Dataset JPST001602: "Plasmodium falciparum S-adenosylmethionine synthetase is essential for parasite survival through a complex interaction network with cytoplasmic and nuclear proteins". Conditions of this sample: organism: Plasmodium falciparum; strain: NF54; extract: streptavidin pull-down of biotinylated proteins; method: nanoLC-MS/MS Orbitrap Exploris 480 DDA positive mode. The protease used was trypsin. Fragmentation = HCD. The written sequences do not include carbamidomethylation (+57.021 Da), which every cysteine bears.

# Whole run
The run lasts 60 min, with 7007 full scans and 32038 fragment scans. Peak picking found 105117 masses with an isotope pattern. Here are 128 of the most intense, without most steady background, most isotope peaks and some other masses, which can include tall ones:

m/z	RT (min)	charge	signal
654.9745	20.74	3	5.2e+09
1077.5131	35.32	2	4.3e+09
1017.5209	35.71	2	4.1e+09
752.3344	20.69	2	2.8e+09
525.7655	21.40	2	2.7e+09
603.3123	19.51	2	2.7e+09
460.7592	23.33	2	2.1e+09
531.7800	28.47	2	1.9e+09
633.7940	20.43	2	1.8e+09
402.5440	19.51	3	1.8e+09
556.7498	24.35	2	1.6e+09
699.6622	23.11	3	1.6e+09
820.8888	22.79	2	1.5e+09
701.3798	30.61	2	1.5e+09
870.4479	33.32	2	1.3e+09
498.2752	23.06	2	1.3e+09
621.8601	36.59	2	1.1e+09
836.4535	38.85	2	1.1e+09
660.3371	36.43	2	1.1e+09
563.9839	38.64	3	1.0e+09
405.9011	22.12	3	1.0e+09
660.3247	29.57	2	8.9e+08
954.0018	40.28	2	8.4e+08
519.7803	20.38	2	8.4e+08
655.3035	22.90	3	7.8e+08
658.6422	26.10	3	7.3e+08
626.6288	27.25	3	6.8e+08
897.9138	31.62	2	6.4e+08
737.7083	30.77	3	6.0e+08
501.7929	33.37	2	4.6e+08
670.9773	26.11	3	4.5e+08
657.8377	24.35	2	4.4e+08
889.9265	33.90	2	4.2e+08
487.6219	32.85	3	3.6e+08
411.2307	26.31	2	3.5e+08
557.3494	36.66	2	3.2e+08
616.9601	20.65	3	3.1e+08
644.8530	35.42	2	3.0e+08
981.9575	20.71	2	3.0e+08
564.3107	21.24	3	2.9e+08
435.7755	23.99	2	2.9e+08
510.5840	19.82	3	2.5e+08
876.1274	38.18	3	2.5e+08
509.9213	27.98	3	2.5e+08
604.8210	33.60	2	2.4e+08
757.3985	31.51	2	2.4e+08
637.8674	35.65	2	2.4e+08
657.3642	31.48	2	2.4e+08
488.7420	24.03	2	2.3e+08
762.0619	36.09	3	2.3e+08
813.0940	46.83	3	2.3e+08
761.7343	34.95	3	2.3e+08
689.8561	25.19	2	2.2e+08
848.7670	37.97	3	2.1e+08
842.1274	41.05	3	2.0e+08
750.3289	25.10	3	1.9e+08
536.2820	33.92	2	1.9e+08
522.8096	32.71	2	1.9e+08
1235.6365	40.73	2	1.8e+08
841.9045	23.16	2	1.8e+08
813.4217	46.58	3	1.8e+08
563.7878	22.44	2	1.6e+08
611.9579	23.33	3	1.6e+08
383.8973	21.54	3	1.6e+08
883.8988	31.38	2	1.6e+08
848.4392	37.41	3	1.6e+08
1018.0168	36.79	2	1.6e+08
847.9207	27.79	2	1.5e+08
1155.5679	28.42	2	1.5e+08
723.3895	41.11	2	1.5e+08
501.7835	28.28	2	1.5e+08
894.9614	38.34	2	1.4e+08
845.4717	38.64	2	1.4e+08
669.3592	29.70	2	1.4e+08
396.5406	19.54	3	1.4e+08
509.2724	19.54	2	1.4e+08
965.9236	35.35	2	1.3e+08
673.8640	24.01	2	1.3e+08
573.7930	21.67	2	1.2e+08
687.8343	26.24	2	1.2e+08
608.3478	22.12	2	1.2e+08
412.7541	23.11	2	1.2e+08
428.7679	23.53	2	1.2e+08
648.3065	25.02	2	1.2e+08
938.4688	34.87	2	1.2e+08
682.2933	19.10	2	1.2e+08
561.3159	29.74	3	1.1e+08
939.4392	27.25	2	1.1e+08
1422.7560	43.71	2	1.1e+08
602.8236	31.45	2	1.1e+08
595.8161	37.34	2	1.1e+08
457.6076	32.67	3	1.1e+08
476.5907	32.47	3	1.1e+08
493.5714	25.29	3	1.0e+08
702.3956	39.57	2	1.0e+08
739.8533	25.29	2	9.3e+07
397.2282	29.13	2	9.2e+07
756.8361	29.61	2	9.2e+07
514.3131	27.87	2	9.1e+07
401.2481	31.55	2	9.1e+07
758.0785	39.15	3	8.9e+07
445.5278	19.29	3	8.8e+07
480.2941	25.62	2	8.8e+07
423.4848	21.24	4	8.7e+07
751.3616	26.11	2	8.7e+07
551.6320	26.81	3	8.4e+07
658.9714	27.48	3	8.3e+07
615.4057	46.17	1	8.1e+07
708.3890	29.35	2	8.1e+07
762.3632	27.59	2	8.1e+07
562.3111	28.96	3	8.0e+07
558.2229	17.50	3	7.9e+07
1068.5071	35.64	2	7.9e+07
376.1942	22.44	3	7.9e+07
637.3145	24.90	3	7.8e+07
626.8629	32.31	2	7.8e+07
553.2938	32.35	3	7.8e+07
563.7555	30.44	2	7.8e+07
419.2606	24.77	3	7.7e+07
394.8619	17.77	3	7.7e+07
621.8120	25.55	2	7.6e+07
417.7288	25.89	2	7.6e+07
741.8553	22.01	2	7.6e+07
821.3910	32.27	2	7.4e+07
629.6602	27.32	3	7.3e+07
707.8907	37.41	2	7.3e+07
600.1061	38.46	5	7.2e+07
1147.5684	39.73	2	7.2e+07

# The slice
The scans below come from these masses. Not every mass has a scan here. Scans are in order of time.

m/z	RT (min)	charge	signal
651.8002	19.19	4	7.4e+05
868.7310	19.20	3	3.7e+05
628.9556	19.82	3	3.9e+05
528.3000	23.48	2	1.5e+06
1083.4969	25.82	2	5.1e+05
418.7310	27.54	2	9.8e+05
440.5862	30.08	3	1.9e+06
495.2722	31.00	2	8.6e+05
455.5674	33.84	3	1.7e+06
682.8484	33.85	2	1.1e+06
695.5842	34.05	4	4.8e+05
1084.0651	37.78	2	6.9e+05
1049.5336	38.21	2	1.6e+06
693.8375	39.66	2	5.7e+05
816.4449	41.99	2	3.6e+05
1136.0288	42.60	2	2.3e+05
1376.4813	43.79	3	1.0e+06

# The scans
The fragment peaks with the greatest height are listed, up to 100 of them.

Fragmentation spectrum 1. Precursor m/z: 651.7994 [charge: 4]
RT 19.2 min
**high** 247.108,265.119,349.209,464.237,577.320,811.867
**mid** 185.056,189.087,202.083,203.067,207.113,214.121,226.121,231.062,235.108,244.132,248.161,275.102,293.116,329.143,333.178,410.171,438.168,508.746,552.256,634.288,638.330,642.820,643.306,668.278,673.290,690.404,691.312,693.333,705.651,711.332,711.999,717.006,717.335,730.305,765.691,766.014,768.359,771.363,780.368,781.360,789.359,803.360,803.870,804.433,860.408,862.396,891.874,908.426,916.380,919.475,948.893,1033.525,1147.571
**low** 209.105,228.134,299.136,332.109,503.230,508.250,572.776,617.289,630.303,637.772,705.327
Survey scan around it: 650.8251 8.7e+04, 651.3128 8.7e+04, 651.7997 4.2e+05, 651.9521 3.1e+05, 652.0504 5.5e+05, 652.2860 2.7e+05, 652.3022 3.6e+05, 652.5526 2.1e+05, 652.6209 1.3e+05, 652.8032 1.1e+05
Best candidate: EYYADDKNTNDKNNDNIIDTTK
Reliability: 0.99
Other candidates: nothing close
Fragment annotation: 207.113 [YA-CO internal], 228.134 [NI internal], 235.108 [YA internal], 244.132 [DK internal], 248.161 [y2], 265.119 [a2], 275.102 [b2-H2O], 293.116 [b2], 349.209 [y3], 438.168 [b3-H2O], 464.237 [y4], 508.250 [y9-H2O(2+)], 508.746 [y9-NH3(2+)], 577.320 [y5], 638.330 [y11(2+)], 690.404 [y6], 693.333 [y18(3+)], 717.006 [y19(3+)], 717.335 [y19(3+)+i], 771.363 [y20(3+)], 860.408 [y15(2+)], 891.874 [b15-H2O(2+)], 919.475 [y8], 948.893 [b16-H2O(2+)], 1033.525 [y9], 1147.571 [y10]
Apparently also in the isolation window: DDTSNYNHVQYFHGEK, 3+, precursor 651.95. Ions: 231.062 [b2], 332.109 [b3], 333.178 [y3], 780.368 [y6], 908.426 [y7]

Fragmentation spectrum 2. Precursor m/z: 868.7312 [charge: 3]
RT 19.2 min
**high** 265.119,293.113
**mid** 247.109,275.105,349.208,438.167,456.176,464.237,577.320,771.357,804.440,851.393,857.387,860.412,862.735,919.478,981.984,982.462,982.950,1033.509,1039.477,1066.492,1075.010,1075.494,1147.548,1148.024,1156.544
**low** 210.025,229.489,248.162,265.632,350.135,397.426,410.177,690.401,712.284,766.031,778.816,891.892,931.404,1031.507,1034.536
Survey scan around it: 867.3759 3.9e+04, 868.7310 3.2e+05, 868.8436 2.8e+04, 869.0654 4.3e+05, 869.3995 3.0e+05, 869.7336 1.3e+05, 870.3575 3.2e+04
Same neutral mass as scan 1, at another charge and at about the same time. Recurring here: scan 1's y4, y5, y6, y8, y9, y10, y15(2+) and y20(3+).
Best candidate: EYYADDKNTNDKNNDNIIDTTK
Reliability: 0.99
Other candidates: nothing close
Fragment annotation: 248.162 [y2], 265.119 [a2], 275.105 [b2-H2O], 293.113 [b2], 349.208 [y3], 350.135 [YAD internal], 438.167 [b3-H2O], 456.176 [b3], 464.237 [y4], 577.320 [y5], 690.401 [y6], 771.357 [y20(3+)], 804.440 [y7], 851.393 [y15-H2O(2+)], 860.412 [y15(2+)], 862.735 [prec-H2O(3+)], 919.478 [y8], 981.984 [y17(2+)], 1033.509 [y9], 1039.477 [y18(2+)], 1066.492 [y19-NH3(2+)], 1075.010 [y19(2+)], 1147.548 [y10], 1148.024 [y20-NH3(2+)], 1156.544 [y20(2+)]

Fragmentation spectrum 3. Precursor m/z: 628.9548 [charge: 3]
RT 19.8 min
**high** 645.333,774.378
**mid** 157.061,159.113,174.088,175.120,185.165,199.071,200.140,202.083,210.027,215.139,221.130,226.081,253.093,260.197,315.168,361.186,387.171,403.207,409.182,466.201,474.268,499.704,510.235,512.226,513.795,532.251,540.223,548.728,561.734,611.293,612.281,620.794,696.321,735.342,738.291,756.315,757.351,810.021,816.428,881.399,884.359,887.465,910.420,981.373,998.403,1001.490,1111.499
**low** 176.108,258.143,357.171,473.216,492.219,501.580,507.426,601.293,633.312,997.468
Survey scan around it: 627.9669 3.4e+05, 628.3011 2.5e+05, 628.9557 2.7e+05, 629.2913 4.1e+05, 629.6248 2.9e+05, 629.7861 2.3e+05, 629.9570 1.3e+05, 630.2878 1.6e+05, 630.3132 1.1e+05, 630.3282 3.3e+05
Best candidate: MGHDVSEQNIEIENNR
Reliability: 0.99
Other candidates: nothing close
Fragment annotation: 175.120 [y1], 253.093 [HD internal], 403.207 [y3], 409.182 [GHDV internal], 499.704 [b9(2+)], 532.251 [y4], 540.223 [b5], 620.794 [y10-H2O(2+)], 645.333 [y5], 738.291 [b7-H2O], 757.351 [y6-NH3], 774.378 [y6], 884.359 [b8], 887.465 [y7], 981.373 [b9-NH3], 998.403 [b9], 1111.499 [b10]

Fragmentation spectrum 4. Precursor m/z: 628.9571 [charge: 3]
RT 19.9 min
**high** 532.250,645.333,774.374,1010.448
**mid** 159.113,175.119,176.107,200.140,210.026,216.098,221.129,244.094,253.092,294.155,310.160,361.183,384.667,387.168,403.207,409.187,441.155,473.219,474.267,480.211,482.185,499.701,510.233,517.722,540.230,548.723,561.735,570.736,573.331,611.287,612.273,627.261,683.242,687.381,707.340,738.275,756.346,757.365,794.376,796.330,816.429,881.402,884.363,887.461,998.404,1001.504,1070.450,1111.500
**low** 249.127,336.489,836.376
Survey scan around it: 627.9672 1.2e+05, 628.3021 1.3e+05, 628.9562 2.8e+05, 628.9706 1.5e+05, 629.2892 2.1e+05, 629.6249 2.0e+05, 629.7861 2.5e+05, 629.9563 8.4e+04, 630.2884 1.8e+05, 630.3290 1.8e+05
Same precursor as scan 3 and at about the same time. Shared peaks include scan 3's b9(2+), b10, y1, y3, y4, y5, y6 and y7.
Best candidate: MGHDVSEQNIEIENNR
Reliability: 0.99
Other candidates: nothing close
Fragment annotation: 175.119 [y1], 403.207 [y3], 409.187 [GHDV internal], 441.155 [b4], 499.701 [b9(2+)], 532.250 [y4], 540.230 [b5], 627.261 [b6], 645.333 [y5], 774.374 [y6], 884.363 [b8], 887.461 [y7], 998.404 [b9], 1001.504 [y8], 1111.500 [b10]
Apparently also in the isolation window: FTESSVQSDMK, 2+, precursor 629.79. Ions: 249.127 [b2], 480.211 [y4], 707.340 [y6], 794.376 [y7], 881.402 [y8], 1010.448 [y9]

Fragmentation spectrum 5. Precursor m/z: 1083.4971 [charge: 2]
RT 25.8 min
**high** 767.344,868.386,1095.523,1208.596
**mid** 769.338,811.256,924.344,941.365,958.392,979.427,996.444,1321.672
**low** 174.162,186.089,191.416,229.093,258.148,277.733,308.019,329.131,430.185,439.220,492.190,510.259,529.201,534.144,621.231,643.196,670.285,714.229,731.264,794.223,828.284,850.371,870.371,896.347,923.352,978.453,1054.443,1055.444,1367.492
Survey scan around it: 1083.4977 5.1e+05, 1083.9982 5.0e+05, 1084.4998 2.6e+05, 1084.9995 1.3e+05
Best candidate: ANNNDSDNIIVQTPCAYEK
Reliability: 0.99
Other candidates: nothing close
Fragment annotation: 186.089 [b2], 229.093 [NN internal], 258.148 [y2-H2O], 329.131 [PCA internal], 439.220 [y3], 492.190 [PCAY internal], 510.259 [y4], 529.201 [b5], 670.285 [y5], 714.229 [b7-NH3], 731.264 [b7], 767.344 [y6], 828.284 [b8-NH3], 850.371 [y7-H2O], 868.386 [y7], 941.365 [b9-NH3], 958.392 [b9], 978.453 [y8-H2O], 979.427 [y8-NH3], 996.444 [y8], 1054.443 [b10-NH3], 1055.444 [b10-NH3+i], 1095.523 [y9], 1208.596 [y10], 1321.672 [y11]

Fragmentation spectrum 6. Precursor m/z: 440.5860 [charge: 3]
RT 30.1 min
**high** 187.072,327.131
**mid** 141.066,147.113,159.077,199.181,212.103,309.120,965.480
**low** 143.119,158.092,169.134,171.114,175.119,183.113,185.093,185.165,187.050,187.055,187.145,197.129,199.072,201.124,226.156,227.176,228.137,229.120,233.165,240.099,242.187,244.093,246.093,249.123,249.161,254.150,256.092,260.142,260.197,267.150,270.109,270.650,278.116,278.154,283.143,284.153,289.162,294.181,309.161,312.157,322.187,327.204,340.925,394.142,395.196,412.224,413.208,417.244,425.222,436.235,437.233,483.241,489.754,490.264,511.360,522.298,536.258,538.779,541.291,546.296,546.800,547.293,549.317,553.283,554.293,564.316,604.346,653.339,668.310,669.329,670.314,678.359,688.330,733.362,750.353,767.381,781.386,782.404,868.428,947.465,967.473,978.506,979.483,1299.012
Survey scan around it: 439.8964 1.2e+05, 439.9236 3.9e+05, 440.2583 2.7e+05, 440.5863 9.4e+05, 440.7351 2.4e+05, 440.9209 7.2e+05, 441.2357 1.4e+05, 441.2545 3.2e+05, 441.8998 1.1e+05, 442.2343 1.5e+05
Best candidate: IIKPSLDQFMK
Reliability: 0.99
Other candidates: nothing close
Fragment annotation: 147.113 [y1], 169.134 [b3-H2O(2+)], 199.181 [a2], 227.176 [b2], 260.142 [y2-H2O], 278.154 [y2], 425.222 [y3], 483.241 [y8(2+)], 536.258 [y4-NH3], 538.779 [y9-NH3(2+)], 547.293 [y9(2+)], 553.283 [y4], 668.310 [y5], 688.330 [PSLDQF internal], 868.428 [y7], 947.465 [y8-H2O], 965.480 [y8]

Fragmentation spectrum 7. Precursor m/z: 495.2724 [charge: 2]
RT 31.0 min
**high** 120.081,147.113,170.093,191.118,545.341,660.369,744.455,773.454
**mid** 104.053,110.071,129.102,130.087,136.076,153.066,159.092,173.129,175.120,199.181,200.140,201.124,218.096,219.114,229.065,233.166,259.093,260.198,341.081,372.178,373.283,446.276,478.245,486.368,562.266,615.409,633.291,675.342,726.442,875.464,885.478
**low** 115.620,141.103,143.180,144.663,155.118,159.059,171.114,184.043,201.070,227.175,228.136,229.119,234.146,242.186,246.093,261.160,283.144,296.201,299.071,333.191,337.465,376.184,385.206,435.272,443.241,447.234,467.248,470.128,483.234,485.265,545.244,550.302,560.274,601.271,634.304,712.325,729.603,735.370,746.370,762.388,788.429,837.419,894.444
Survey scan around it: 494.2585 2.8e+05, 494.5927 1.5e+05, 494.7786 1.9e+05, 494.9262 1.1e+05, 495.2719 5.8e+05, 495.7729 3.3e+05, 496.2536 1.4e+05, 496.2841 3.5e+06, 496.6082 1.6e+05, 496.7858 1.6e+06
Best candidate: NMEELLLK
Reliability: 0.99
Other candidates: nothing close
Fragment annotation: 104.053 [imm(M)], 129.102 [y1-H2O], 130.087 [y1-NH3], 147.113 [y1], 218.096 [a2], 229.065 [b2-NH3], 242.186 [y2-H2O], 246.093 [b2], 260.198 [y2], 372.178 [EEL internal], 373.283 [y3], 485.265 [EELL internal], 486.368 [y4], 615.409 [y5], 726.442 [y6-H2O], 744.455 [y6]

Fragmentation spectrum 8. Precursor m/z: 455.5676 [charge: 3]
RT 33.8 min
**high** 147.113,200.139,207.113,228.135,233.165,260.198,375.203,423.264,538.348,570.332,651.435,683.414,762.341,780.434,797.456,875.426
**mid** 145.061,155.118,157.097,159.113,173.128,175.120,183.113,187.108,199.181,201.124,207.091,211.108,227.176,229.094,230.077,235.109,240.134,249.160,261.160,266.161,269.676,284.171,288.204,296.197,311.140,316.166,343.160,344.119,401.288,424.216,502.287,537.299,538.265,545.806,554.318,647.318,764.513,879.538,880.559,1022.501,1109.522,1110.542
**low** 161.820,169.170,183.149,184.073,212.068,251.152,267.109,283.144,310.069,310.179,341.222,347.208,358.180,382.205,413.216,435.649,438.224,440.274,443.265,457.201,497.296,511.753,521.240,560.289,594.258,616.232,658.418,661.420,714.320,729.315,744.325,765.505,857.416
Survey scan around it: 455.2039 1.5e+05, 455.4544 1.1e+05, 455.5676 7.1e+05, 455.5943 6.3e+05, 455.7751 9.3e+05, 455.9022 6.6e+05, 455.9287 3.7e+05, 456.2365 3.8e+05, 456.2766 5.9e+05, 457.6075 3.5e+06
Best candidate: GVVSFIDSFEHK
Reliability: 0.99
Other candidates: nothing close
Fragment annotation: 147.113 [y1], 157.097 [b2], 207.113 [y3(2+)], 266.161 [y2-H2O], 284.171 [y2], 413.216 [y3], 438.224 [y7(2+)], 511.753 [y8(2+)], 560.289 [y4], 647.318 [y5], 744.325 [y6-H2O], 762.341 [y6], 857.416 [y7-H2O], 875.426 [y7], 1022.501 [y8], 1109.522 [y9]
Apparently also in the isolation window: GSLNNDIIHLLR, 3+, precursor 455.59. Ions: 145.061 [b2], 175.120 [y1], 288.204 [y2], 401.288 [y3], 538.348 [y4], 651.435 [y5], 764.513 [y6], 879.538 [y7]

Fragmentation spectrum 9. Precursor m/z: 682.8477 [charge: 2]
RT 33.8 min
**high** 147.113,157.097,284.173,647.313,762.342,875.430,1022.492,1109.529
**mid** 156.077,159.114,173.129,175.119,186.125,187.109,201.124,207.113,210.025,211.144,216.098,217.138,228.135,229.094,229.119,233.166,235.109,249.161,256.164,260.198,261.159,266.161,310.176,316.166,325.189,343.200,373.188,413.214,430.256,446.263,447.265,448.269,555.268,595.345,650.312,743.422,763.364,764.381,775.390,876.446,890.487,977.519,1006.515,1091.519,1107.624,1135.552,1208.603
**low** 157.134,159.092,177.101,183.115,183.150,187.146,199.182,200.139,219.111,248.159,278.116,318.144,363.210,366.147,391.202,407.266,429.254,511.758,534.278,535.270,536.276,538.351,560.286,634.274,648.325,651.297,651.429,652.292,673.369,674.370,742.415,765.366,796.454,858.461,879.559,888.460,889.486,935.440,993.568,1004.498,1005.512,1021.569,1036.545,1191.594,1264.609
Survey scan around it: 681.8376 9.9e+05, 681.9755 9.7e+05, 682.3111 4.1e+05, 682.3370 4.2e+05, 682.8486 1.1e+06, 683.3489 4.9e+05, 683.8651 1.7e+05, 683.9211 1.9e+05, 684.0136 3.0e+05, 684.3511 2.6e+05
Same neutral mass as scan 8, at another charge and at about the same time. Shared peaks include that scan's y3, y4, y5, y6, y7, y8, y8(2+) and y9.
Best candidate: GVVSFIDSFEHK
Reliability: 0.99
Other candidates: nothing close
Fragment annotation: 147.113 [y1], 157.097 [b2], 256.164 [b3], 266.161 [y2-H2O], 284.173 [y2], 325.189 [b4-H2O], 343.200 [b4], 413.214 [y3], 511.758 [y8(2+)], 555.268 [y9(2+)], 560.286 [y4], 647.313 [y5], 762.342 [y6], 875.430 [y7], 1004.498 [y8-H2O], 1022.492 [y8], 1091.519 [y9-H2O], 1109.529 [y9], 1208.603 [y10]
Apparently also in the isolation window: NNHNNDNNESFFSTFIK, 3+, precursor 681.31. Ions: 229.094 [b2], 260.198 [y2], 407.266 [y3], 595.345 [y5], 742.415 [y6], 889.486 [y7]

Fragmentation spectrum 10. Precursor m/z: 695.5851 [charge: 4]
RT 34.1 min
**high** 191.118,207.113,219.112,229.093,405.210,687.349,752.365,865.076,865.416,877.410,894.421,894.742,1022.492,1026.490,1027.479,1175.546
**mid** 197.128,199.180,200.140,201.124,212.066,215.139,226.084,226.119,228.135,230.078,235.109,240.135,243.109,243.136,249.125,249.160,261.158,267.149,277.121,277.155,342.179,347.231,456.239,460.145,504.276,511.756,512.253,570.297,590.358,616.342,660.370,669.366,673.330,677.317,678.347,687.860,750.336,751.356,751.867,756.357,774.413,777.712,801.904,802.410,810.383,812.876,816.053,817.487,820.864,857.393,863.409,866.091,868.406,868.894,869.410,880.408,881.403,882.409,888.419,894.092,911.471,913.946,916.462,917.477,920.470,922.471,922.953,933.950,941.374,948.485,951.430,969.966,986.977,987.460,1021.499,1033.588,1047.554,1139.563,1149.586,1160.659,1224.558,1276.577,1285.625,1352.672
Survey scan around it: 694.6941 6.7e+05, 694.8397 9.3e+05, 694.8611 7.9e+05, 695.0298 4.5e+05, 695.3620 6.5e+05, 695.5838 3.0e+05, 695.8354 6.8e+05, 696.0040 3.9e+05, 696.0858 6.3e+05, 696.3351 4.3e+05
Best candidate: VSFDDDEKIEVESFLDHNGVVGSNK
Reliability: 0.99
Other candidates: nothing close
Fragment annotation: 261.158 [y2], 405.210 [y4], 456.239 [y9(2+)], 504.276 [y5], 570.297 [y11(2+)], 660.370 [y7], 678.347 [y13-H2O(2+)], 687.349 [y13(2+)], 751.867 [y14(2+)], 752.365 [y14(2+)+i], 774.413 [y8], 777.712 [y21(3+)], 816.053 [y22(3+)], 820.864 [b14(2+)], 865.076 [y23(3+)], 865.416 [y23(3+)+i], 868.406 [b15-H2O(2+)], 868.894 [b15-NH3(2+)], 877.410 [b15(2+)], 894.092 [y24(3+)], 911.471 [y9], 913.946 [y17-NH3(2+)], 922.471 [y17(2+)], 1026.490 [y10]

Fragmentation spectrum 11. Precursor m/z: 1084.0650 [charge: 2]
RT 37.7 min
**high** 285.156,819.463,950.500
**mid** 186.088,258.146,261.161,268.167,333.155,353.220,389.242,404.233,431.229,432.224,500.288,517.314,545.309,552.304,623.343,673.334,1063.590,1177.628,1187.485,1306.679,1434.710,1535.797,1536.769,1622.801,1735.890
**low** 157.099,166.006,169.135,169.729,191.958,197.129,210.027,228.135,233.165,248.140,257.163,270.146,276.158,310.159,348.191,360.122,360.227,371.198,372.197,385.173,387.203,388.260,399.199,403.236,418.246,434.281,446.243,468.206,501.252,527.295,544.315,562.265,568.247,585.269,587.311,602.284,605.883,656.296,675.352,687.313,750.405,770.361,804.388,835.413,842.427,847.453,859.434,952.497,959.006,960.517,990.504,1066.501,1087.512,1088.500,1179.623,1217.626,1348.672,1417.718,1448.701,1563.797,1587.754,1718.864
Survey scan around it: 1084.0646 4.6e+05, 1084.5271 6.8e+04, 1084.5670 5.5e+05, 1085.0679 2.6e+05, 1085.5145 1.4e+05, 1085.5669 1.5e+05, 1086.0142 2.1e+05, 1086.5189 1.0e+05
Best candidate: VGQFLSTQENIMPVAYIEK
Reliability: 0.99
Other candidates: nothing close
Fragment annotation: 157.099 [b2], 169.135 [PV-CO internal], 186.088 [GQ internal], 197.129 [PV internal], 228.135 [NI internal], 233.165 [FL-CO internal], 257.163 [a3], 258.146 [y2-H2O], 261.161 [FL internal], 268.167 [PVA internal], 276.158 [y2], 285.156 [b3], 333.155 [GQF internal], 348.191 [FLS internal], 389.242 [y3], 404.233 [a4], 431.229 [PVAY internal], 432.224 [b4], 446.243 [GQFL internal], 517.314 [a5], 527.295 [b5-H2O], 544.315 [PVAYI internal], 545.309 [b5], 552.304 [y4], 623.343 [y5], 819.463 [y7], 859.434 [y15-H2O(2+)], 950.500 [y8], 990.504 [b9], 1063.590 [y9], 1087.512 [b10-NH3], 1177.628 [y10], 1217.626 [b11], 1306.679 [y11], 1348.672 [b12], 1417.718 [y12-NH3], 1434.710 [y12], 1535.797 [y13], 1622.801 [y14], 1718.864 [y15-NH3], 1735.890 [y15]

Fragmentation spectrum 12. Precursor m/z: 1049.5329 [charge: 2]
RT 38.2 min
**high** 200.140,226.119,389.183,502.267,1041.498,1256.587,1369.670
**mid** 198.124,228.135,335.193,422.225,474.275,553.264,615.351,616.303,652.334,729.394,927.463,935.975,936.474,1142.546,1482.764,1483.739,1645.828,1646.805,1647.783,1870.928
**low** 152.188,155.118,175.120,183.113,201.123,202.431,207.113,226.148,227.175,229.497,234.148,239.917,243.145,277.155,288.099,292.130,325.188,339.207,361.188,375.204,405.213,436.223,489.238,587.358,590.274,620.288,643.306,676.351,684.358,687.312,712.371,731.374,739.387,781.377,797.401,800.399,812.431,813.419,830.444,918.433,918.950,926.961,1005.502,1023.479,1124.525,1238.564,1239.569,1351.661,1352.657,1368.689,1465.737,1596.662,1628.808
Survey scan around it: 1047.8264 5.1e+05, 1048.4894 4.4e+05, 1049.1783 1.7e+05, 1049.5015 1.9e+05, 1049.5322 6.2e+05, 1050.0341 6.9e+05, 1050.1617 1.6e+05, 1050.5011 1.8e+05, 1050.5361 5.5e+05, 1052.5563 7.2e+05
Best candidate: NIPQYILNTPYEVMSTSK
Reliability: 0.99
Other candidates: nothing close
Fragment annotation: 198.124 [PQ-CO internal], 200.140 [a2], 226.119 [PQ internal], 227.175 [IL internal], 228.135 [b2], 234.148 [y2], 277.155 [YI internal], 292.130 [QY internal], 325.188 [b3], 335.193 [y3], 339.207 [IPQ internal], 389.183 [PQY internal], 405.213 [QYI internal], 422.225 [y4], 436.223 [b4-NH3], 489.238 [PYEV internal], 502.267 [IPQY internal], 553.264 [y5], 615.351 [PQYIL internal], 616.303 [b5], 620.288 [y11-NH3(2+)], 652.334 [y6], 712.371 [b6-NH3], 729.394 [b6], 781.377 [y7], 926.961 [y16-H2O(2+)], 927.463 [y16-NH3(2+)], 935.975 [y16(2+)], 936.474 [y16(2+)+i], 1023.479 [y9-H2O], 1041.498 [y9], 1124.525 [y10-H2O], 1142.546 [y10], 1238.564 [y11-H2O], 1239.569 [y11-NH3], 1256.587 [y11], 1351.661 [y12-H2O], 1352.657 [y12-NH3], 1369.670 [y12], 1465.737 [y13-NH3], 1482.764 [y13], 1628.808 [y14-NH3], 1645.828 [y14], 1870.928 [y16]

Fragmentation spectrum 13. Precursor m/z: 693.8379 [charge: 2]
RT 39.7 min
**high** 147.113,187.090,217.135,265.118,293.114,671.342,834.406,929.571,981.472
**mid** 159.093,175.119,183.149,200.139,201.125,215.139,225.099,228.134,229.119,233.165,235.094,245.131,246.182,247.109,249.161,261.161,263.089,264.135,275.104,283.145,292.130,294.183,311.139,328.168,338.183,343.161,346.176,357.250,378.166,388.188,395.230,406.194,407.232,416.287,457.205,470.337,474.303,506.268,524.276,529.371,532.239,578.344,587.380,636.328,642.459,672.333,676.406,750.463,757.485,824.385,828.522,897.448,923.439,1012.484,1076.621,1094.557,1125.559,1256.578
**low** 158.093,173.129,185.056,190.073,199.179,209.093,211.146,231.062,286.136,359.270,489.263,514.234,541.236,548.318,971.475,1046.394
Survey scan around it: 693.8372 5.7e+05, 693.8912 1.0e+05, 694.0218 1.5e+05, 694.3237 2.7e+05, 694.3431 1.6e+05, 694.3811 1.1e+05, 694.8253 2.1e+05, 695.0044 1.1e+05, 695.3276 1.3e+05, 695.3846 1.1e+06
Best candidate: EYLFYFETFK
Reliability: 0.99
Other candidates: nothing close
Fragment annotation: 147.113 [y1], 265.118 [a2], 275.104 [b2-H2O], 293.114 [b2], 294.183 [y2], 378.166 [FET internal], 388.188 [b3-H2O], 395.230 [y3], 406.194 [b3], 506.268 [y4-H2O], 524.276 [y4], 671.342 [y5], 834.406 [y6], 981.472 [y7], 1094.557 [y8]

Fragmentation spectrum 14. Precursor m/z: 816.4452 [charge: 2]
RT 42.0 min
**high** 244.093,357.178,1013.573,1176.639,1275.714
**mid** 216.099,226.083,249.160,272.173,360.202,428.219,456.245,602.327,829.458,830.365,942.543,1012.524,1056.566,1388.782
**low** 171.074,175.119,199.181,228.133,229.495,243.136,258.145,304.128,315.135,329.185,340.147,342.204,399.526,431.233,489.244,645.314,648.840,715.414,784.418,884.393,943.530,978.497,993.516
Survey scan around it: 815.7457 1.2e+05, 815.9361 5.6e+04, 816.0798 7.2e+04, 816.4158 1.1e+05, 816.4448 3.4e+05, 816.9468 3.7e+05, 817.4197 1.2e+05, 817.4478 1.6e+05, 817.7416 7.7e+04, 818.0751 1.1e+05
Best candidate: NEIVYALNILENAR
Reliability: 0.99
Other candidates: nothing close
Fragment annotation: 175.119 [y1], 216.099 [a2], 226.083 [b2-H2O], 228.133 [LN internal], 243.136 [EI internal], 244.093 [b2], 329.185 [a3], 340.147 [b3-NH3], 342.204 [EIV internal], 357.178 [b3], 360.202 [y3], 456.245 [b4], 489.244 [y4], 602.327 [y5], 715.414 [y6], 829.458 [y7], 942.543 [y8], 1013.573 [y9], 1176.639 [y10], 1275.714 [y11], 1388.782 [y12]

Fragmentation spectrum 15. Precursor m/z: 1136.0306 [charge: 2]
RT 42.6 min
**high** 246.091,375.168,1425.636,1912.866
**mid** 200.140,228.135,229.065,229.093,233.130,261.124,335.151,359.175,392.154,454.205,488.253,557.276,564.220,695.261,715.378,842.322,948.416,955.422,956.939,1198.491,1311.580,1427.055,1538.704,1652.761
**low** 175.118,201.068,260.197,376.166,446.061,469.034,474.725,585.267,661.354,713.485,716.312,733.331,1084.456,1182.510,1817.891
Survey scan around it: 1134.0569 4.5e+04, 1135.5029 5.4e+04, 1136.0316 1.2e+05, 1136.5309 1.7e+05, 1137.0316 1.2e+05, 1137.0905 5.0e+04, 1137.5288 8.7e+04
Best candidate: MNIPYNINLNEIFMNDCR
Reliability: 0.99
Other candidates: nothing close
Fragment annotation: 175.118 [y1], 200.140 [NI-CO internal], 228.135 [NI internal], 229.065 [b2-NH3], 233.130 [PY-CO internal], 246.091 [b2], 261.124 [PY internal], 335.151 [y2], 359.175 [b3], 375.168 [PYN internal], 488.253 [NIPY internal], 564.220 [y4], 695.261 [y5], 715.378 [PYNINL internal], 716.312 [b6-NH3], 733.331 [b6], 842.322 [y6], 948.416 [y15-NH3(2+)], 955.422 [y7], 956.939 [y15(2+)], 1084.456 [y8], 1198.491 [y9], 1311.580 [y10], 1425.636 [y11], 1538.704 [y12], 1652.761 [y13], 1912.866 [y15]

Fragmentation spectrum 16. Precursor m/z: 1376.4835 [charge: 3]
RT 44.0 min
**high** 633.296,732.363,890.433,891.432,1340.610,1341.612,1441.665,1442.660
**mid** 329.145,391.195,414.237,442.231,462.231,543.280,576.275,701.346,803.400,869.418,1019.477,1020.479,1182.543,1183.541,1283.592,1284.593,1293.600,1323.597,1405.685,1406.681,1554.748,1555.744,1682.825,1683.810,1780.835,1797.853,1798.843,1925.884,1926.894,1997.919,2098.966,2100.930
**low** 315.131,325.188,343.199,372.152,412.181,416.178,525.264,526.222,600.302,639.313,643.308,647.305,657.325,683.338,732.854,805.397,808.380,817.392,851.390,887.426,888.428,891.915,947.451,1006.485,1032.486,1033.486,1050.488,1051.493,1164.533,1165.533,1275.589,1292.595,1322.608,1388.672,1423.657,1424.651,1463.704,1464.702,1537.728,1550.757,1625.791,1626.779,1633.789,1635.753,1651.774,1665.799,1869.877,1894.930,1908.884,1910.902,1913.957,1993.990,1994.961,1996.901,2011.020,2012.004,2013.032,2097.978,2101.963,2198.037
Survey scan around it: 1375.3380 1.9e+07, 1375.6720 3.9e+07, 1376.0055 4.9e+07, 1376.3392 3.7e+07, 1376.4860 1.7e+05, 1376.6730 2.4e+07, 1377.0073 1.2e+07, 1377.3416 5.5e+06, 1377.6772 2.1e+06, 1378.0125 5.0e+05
Best candidate: no peptide assigned

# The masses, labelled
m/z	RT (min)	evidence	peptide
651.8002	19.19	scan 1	EYYADDKNTNDKNNDNIIDTTK
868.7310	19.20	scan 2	EYYADDKNTNDKNNDNIIDTTK
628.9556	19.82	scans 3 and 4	MGHDVSEQNIEIENNR
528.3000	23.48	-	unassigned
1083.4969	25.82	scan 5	ANNNDSDNIIVQTPCAYEK
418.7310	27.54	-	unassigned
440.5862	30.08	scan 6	IIKPSLDQFMK
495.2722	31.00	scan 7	NMEELLLK
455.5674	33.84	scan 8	GVVSFIDSFEHK
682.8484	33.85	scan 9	GVVSFIDSFEHK
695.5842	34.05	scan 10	VSFDDDEKIEVESFLDHNGVVGSNK
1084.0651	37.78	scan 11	VGQFLSTQENIMPVAYIEK
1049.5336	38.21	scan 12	NIPQYILNTPYEVMSTSK
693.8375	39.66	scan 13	EYLFYFETFK
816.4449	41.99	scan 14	NEIVYALNILENAR
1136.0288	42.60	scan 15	MNIPYNINLNEIFMNDCR
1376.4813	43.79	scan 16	unassigned